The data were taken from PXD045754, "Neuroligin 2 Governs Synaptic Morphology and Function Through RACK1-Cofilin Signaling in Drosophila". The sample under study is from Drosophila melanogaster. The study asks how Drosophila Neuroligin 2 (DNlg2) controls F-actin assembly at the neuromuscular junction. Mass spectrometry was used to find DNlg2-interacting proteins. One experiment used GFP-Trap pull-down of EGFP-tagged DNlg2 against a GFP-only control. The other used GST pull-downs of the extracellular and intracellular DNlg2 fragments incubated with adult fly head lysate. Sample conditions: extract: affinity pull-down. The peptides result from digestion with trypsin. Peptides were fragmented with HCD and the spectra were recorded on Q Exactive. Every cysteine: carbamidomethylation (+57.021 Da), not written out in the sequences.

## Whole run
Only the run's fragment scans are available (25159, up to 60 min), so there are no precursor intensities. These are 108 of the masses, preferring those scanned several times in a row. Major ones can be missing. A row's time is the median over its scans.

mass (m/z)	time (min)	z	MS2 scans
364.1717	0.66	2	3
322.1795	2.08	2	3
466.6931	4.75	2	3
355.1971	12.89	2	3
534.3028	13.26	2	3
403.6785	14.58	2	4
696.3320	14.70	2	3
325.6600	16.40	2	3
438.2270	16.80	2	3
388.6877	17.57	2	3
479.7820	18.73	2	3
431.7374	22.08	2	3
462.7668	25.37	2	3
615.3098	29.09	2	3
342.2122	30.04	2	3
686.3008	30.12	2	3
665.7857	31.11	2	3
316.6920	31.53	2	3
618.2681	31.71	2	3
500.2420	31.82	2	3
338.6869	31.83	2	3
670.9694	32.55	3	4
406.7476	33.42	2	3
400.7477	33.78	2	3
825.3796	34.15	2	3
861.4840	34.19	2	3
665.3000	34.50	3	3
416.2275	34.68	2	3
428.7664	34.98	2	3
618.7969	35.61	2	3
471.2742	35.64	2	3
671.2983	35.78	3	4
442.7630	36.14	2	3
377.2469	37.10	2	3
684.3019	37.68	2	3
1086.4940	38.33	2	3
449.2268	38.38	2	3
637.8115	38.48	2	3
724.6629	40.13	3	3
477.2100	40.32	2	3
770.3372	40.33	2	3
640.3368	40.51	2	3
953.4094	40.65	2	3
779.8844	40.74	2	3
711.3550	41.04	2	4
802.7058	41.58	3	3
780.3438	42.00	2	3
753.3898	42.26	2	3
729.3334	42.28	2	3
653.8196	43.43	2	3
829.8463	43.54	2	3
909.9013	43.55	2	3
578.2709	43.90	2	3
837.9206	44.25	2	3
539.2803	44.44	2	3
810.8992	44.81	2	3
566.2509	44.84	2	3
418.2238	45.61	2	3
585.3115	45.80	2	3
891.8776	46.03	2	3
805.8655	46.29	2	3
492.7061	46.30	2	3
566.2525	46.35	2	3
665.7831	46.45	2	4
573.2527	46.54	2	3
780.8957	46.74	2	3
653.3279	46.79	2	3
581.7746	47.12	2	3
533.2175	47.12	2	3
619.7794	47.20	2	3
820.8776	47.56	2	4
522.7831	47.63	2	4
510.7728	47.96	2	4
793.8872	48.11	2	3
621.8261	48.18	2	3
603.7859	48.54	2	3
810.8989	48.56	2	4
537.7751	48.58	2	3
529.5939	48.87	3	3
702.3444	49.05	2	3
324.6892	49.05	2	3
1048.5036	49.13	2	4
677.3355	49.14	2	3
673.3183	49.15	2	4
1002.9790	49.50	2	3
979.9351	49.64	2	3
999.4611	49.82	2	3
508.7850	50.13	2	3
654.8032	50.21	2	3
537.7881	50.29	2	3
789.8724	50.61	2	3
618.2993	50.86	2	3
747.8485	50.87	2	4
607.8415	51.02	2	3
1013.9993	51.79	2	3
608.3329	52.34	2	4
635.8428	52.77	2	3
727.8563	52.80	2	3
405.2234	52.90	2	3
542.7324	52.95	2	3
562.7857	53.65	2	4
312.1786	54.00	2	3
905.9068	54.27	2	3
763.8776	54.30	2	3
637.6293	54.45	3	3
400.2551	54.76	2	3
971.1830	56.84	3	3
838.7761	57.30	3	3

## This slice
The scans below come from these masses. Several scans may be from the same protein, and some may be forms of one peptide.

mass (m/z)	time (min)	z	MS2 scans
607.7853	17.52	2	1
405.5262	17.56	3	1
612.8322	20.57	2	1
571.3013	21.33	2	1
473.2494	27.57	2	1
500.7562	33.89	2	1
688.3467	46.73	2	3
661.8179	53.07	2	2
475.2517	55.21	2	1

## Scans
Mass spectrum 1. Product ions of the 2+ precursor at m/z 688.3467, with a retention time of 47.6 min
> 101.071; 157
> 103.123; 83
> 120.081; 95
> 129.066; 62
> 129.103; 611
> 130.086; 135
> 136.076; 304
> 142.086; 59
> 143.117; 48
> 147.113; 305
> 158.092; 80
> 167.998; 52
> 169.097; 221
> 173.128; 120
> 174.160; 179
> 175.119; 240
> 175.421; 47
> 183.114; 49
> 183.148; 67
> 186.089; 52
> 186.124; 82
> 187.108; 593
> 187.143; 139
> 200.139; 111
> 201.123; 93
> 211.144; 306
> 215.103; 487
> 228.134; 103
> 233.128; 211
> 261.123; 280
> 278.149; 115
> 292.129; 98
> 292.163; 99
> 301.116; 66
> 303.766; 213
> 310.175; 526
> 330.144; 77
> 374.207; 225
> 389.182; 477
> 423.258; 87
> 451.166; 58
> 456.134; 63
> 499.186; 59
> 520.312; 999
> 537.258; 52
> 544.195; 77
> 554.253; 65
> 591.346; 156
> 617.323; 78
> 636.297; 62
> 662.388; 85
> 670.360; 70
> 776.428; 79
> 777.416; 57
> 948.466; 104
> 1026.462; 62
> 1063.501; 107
Labelled peaks: 147.113 is y1 | 310.175 is y2 | 423.258 is y3 | 520.312 is y4 | 591.346 is y5 | 662.388 is y6 | 776.428 is y7 | 948.466 is y9 | 215.103 is b2 | 129.103 is y1-H2O | 130.086 is y1-NH3 | 292.163 is y2-H2O | 187.108 is a2 | 169.097 is internal-AP | 183.148 is internal-PL-CO | 211.144 is internal-PL | 301.116 is internal-DNA | 374.207 is internal-PLY | 136.076 is imm. Y
Likeliest peptide: VDVNGDNAAPLYK [99%]

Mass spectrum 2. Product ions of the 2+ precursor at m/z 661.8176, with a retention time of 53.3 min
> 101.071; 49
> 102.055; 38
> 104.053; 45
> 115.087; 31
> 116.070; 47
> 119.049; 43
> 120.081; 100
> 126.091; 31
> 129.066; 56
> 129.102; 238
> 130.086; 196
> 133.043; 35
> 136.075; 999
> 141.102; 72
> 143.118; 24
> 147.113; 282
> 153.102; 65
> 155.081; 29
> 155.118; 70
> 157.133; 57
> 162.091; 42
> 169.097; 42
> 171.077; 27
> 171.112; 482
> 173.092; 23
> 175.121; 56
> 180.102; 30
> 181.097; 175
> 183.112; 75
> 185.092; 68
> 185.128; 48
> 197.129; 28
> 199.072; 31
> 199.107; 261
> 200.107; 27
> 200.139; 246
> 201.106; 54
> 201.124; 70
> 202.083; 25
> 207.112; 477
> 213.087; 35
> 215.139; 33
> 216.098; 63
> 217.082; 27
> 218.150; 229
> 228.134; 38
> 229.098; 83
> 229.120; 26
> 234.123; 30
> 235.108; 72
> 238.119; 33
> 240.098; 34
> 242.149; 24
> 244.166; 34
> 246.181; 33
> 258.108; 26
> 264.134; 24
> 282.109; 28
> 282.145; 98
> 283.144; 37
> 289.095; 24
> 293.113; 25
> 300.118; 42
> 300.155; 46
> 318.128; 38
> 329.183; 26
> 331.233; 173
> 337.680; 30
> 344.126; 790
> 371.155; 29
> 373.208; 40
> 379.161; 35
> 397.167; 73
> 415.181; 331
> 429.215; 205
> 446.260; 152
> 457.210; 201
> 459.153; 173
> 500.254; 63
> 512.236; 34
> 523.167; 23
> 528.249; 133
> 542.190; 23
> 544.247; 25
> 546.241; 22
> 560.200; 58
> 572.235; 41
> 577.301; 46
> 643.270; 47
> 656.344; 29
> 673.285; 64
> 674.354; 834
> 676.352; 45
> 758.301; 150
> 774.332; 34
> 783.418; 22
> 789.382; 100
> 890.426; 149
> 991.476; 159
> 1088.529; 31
Labelled peaks: 147.113 is y1 | 218.150 is y2 | 331.233 is y3 | 446.260 is y4 | 577.301 is y5 | 674.354 is y6 | 337.680 is y6 2+ | 789.382 is y7 | 890.426 is y8 | 991.476 is y9 | 1088.529 is y10 | 235.108 is b2 | 129.102 is y1-H2O | 130.086 is y1-NH3 | 200.139 is y2-H2O | 201.124 is y2-NH3 | 656.344 is y6-H2O | 207.112 is a2 | 282.145 is internal-PTT-H2O | 300.118 is internal-TTD-H2O | 300.155 is internal-PTT | 318.128 is internal-TTD | 344.126 is internal-DPM | 415.181 is internal-PTTD | 457.210 is internal-PMDI | 459.153 is internal-DPMD | 512.236 is internal-PTTDP | 528.249 is internal-PMDIA | 104.053 is imm. M | 136.075 is imm. Y
Likeliest peptide: YAPTTDPMDIAK [99%]

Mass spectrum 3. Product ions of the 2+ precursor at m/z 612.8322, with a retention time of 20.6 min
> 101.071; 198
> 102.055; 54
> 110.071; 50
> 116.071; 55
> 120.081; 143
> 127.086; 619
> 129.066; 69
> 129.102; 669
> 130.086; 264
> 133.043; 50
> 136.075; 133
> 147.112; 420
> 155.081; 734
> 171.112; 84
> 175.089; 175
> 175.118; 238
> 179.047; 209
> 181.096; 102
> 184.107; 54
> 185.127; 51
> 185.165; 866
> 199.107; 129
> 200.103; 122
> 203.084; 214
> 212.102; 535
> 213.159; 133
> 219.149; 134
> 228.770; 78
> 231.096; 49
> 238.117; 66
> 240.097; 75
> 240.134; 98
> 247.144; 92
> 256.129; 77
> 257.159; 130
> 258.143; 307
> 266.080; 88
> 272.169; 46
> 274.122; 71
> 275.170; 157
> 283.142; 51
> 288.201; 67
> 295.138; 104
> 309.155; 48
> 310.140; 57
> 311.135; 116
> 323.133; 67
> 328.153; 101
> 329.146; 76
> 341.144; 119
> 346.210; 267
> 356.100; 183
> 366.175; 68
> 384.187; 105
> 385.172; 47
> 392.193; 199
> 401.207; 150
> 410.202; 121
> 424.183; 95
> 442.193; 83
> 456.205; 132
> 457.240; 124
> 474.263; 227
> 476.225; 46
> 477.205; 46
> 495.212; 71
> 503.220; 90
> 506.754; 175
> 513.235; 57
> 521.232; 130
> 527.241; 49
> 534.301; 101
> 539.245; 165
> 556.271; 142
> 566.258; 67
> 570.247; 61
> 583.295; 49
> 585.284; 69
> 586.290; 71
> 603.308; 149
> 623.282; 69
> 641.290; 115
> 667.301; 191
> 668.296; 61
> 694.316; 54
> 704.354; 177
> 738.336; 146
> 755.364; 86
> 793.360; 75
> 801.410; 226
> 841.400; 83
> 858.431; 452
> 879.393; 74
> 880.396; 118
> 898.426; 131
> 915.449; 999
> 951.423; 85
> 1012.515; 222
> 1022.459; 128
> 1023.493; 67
Labelled peaks: 147.112 is y1 | 275.170 is y2 | 346.210 is y3 | 474.263 is y4 | 603.308 is y5 | 704.354 is y6 | 801.410 is y7 | 401.207 is y7 2+ | 858.431 is y8 | 915.449 is y9 | 506.754 is y10 2+ | 213.159 is b2 | 129.102 is y1-H2O | 130.086 is y1-NH3 | 257.159 is y2-H2O | 258.143 is y2-NH3 | 457.240 is y4-NH3 | 841.400 is y8-NH3 | 898.426 is y9-NH3 | 185.165 is a2 | 212.102 is internal-PGG | 238.117 is internal-GPT-H2O | 256.129 is internal-GPT | 309.155 is internal-PGGP | 311.135 is internal-EQA-H2O | 329.146 is internal-EQA | 385.172 is internal-GPTE | 410.202 is internal-PGGPT | 456.205 is internal-PTEQ | 527.241 is internal-PTEQA | 539.245 is internal-PGGPTE | 101.071 is imm. Q | 102.055 is imm. E
Likeliest peptide: LVPGGPTEQAQK [99%]

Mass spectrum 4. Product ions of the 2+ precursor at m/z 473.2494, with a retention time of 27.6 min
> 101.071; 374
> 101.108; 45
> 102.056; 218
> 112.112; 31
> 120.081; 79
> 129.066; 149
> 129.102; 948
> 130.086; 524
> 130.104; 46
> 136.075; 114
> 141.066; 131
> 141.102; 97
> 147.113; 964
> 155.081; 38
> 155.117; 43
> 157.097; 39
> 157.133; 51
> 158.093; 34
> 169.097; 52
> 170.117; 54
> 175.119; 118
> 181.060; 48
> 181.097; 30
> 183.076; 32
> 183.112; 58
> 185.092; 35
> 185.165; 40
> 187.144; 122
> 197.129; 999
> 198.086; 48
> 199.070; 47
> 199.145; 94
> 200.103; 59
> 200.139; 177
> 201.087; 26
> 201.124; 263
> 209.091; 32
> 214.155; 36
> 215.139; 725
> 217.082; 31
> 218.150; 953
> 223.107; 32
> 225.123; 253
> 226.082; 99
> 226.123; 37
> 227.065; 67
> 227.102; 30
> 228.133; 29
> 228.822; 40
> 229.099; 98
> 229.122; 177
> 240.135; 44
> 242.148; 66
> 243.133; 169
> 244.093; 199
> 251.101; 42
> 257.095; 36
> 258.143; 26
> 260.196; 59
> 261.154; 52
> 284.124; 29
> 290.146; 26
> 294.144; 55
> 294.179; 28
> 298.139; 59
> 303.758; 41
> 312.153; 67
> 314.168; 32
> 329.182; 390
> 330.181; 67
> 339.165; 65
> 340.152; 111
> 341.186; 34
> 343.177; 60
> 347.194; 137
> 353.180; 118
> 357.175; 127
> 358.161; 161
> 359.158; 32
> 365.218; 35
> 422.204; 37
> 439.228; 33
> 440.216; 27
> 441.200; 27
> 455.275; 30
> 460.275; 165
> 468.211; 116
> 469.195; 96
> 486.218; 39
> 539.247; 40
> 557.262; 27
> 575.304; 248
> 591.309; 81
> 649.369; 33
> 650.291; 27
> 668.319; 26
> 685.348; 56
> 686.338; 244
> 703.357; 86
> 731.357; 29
Labelled peaks: 147.113 is y1 | 218.150 is y2 | 347.194 is y3 | 460.275 is y4 | 575.304 is y5 | 703.357 is y6 | 243.133 is b2 | 486.218 is b4 | 129.102 is y1-H2O | 130.086 is y1-NH3 | 200.139 is y2-H2O | 201.124 is y2-NH3 | 329.182 is y3-H2O | 685.348 is y6-H2O | 686.338 is y6-NH3 | 343.177 is y6-H2O 2+ | 225.123 is b2-H2O | 353.180 is b3-H2O | 468.211 is b4-H2O | 469.195 is b4-NH3 | 102.056 is a1 | 215.139 is a2 | 183.076 is internal-EA-H2O | 201.087 is internal-EA | 214.155 is internal-LQ-CO | 242.148 is internal-LQ | 244.093 is internal-QD | 314.168 is internal-LEA | 340.152 is internal-DLE-H2O | 357.175 is internal-LQD | 358.161 is internal-DLE | 101.071 is imm. Q | 101.108 is imm. K | 130.104 is y1-H2O 13C
Likeliest peptide: ELQDLEAK [99%]

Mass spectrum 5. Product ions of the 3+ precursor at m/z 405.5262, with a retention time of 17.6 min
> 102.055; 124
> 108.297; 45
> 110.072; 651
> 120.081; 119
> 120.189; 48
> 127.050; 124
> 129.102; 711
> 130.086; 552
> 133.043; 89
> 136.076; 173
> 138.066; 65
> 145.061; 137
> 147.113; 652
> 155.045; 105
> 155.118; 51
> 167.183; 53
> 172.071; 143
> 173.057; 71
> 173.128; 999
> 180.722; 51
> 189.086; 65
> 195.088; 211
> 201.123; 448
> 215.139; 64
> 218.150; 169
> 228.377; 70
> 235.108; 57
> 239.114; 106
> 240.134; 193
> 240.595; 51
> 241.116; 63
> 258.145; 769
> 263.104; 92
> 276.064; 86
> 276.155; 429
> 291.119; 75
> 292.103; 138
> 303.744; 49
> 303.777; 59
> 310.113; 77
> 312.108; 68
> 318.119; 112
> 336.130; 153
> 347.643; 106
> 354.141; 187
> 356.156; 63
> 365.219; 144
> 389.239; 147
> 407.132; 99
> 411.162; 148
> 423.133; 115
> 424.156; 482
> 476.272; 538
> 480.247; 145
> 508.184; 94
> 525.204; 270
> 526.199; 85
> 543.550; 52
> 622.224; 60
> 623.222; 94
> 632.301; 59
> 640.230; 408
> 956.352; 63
Labelled peaks: 147.113 is y1 | 276.155 is y2 | 389.239 is y3 | 476.272 is y4 | 354.141 is b3 | 411.162 is b4 | 525.204 is b5 | 263.104 is b5 2+ | 640.230 is b6 | 129.102 is y1-H2O | 130.086 is y1-NH3 | 258.145 is y2-H2O | 336.130 is b3-H2O | 508.184 is b5-NH3 | 622.224 is b6-H2O | 312.108 is b6-NH3 2+ | 189.086 is a2 | 172.071 is internal-GN | 173.128 is internal-SL-CO | 195.088 is internal-HG | 201.123 is internal-SL | 239.114 is internal-TH | 424.156 is internal-HGND | 102.055 is imm. E | 110.072 is imm. H
Likeliest peptide: DTHGNDVSLEK [99%]

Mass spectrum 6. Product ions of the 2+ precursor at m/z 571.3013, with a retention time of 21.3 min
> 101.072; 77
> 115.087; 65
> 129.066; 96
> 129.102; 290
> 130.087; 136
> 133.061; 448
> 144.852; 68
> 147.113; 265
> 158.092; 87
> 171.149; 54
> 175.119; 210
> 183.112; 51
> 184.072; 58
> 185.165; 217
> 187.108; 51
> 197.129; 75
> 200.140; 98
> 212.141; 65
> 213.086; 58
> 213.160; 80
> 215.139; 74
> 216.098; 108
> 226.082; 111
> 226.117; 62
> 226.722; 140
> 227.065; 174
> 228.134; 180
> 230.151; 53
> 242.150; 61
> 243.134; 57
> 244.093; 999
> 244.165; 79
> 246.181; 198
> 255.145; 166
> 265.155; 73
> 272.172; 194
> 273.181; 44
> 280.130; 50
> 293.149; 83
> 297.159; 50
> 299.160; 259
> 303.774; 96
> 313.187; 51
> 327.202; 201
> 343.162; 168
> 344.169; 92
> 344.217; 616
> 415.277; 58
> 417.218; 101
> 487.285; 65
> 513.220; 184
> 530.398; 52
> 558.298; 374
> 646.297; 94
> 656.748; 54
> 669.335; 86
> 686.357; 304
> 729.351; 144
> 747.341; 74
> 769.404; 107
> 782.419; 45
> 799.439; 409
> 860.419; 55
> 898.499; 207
Labelled peaks: 175.119 is y1 | 272.172 is y2 | 558.298 is y5 | 686.357 is y6 | 799.439 is y7 | 898.499 is y8 | 244.093 is b2 | 343.162 is b3 | 158.092 is y1-NH3 | 255.145 is y2-NH3 | 669.335 is y6-NH3 | 782.419 is y7-NH3 | 226.082 is b2-H2O | 227.065 is b2-NH3 | 216.098 is a2 | 101.072 is imm. Q
Likeliest peptide: DQVLQGTQPR [99%]

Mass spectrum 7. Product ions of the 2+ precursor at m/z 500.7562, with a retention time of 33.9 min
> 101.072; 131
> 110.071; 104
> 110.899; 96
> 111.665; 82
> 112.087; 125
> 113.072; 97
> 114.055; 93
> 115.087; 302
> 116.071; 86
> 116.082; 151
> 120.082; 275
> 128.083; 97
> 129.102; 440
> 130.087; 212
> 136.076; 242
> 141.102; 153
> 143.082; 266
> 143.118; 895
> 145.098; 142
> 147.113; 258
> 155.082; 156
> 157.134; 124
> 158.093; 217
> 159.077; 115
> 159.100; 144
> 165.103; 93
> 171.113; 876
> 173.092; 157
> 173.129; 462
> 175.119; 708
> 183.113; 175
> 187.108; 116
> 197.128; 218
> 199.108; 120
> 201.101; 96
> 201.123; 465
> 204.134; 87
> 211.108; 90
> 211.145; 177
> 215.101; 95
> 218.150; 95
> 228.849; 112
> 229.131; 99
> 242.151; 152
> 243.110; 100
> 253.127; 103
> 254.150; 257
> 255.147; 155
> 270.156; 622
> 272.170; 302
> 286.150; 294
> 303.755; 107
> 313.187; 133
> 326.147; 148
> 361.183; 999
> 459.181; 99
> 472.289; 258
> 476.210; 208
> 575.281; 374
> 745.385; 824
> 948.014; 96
Labelled peaks: no assignments
Likeliest peptide: no reliable match

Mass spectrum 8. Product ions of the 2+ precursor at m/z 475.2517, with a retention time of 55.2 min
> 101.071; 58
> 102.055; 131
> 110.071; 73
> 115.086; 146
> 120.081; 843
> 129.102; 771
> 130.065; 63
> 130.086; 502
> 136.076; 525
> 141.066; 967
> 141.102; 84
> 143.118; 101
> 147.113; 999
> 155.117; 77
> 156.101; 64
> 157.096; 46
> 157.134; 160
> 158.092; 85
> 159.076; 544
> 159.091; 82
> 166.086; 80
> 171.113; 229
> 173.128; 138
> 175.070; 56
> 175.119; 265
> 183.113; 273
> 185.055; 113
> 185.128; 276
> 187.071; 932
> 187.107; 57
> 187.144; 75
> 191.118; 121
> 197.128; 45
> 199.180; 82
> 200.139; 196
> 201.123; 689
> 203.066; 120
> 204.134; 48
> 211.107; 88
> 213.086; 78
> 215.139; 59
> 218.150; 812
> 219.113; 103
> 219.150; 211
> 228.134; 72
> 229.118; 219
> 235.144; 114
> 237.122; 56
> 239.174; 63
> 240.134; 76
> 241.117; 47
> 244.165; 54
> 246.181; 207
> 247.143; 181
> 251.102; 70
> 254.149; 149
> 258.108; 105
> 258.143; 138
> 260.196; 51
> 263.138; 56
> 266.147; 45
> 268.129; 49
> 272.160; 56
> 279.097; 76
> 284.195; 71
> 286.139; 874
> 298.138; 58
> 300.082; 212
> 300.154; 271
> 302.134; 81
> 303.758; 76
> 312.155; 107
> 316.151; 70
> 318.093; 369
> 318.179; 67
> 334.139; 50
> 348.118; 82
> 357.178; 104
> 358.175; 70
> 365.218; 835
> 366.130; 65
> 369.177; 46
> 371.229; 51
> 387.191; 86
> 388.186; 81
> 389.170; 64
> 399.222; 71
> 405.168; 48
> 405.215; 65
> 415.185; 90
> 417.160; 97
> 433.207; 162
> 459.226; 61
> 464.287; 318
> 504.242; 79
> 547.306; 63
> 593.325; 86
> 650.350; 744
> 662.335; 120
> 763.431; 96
Labelled peaks: 147.113 is y1 | 218.150 is y2 | 365.218 is y3 | 464.287 is y4 | 593.325 is y5 | 650.350 is y6 | 763.431 is y7 | 187.071 is b2 | 300.154 is b3 | 357.178 is b4 | 129.102 is y1-H2O | 130.086 is y1-NH3 | 200.139 is y2-H2O | 201.123 is y2-NH3 | 159.076 is a2 | 272.160 is a3 | 143.118 is internal-IG-CO | 171.113 is internal-IG | 191.118 is internal-FA-CO | 219.113 is internal-FA | 219.150 is internal-VF-CO | 229.118 is internal-DI | 247.143 is internal-VF | 286.139 is internal-DIG | 318.179 is internal-VFA | 399.222 is internal-IGEV | 415.185 is internal-DIGE | 433.207 is internal-GEVF | 102.055 is imm. E | 120.081 is imm. F
Likeliest peptide: ADIGEVFAK [99%]

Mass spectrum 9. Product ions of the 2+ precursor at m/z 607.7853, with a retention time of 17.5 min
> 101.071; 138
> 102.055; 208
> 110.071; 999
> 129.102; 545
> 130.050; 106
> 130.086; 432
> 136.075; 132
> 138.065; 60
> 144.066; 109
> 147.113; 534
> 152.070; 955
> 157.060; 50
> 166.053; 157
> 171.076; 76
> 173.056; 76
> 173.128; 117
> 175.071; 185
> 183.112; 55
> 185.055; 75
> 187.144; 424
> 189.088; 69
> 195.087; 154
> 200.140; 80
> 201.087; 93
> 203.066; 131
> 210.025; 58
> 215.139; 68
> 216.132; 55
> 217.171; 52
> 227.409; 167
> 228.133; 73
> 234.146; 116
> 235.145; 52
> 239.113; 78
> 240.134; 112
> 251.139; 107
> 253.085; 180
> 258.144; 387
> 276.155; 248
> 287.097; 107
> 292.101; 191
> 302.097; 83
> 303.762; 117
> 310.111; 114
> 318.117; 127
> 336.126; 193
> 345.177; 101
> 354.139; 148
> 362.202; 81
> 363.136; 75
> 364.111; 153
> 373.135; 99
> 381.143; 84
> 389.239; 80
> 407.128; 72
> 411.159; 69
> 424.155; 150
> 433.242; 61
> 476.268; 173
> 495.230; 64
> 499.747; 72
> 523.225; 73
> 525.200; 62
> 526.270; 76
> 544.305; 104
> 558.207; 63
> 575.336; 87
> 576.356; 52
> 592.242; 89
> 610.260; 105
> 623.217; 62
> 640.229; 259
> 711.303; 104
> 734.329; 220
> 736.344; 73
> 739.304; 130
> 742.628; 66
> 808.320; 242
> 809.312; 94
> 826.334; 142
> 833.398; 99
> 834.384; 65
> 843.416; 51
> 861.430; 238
The same neutral mass as scan 5, in a different charge state and at about the same time. Shared peaks include that scan's b3, b4, b5, b6, y1, y2, y3 and y4.
Labelled peaks: 147.113 is y1 | 276.155 is y2 | 389.239 is y3 | 476.268 is y4 | 575.336 is y5 | 861.430 is y8 | 499.747 is y9 2+ | 354.139 is b3 | 411.159 is b4 | 525.200 is b5 | 640.229 is b6 | 739.304 is b7 | 826.334 is b8 | 129.102 is y1-H2O | 130.086 is y1-NH3 | 258.144 is y2-H2O | 843.416 is y8-H2O | 336.126 is b3-H2O | 808.320 is b8-H2O | 809.312 is b8-NH3 | 189.088 is a2 | 711.303 is a7 | 287.097 is internal-GND | 424.155 is internal-HGND | 102.055 is imm. E | 110.071 is imm. H
Likeliest peptide: DTHGNDVSLEK [99%]

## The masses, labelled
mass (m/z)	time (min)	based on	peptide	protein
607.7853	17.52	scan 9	DTHGNDVSLEK	Glutathione peroxidase (Q86NS7)
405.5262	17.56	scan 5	DTHGNDVSLEK	Glutathione peroxidase (Q86NS7)
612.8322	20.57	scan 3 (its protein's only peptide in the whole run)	LVPGGPTEQAQK	UK114 (rests on one peptide)
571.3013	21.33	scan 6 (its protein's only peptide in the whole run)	DQVLQGTQPR	tobi (rests on one peptide)
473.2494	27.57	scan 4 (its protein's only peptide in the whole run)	ELQDLEAK	Had1 (rests on one peptide)
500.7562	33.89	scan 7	unassigned	-
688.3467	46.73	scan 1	VDVNGDNAAPLYK	Glutathione peroxidase (Q86NS7)
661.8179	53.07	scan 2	YAPTTDPMDIAK	Glutathione peroxidase (Q86NS7)
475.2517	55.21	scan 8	ADIGEVFAK	Glutathione peroxidase (Q86NS7)

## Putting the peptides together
- Scans 1, 2, 5, 8 and 9: 4 peptides of Glutathione peroxidase (CG12013, Q86NS7). These scans cover residues 89-99, 167-188 and 221-232 of its 238 residues.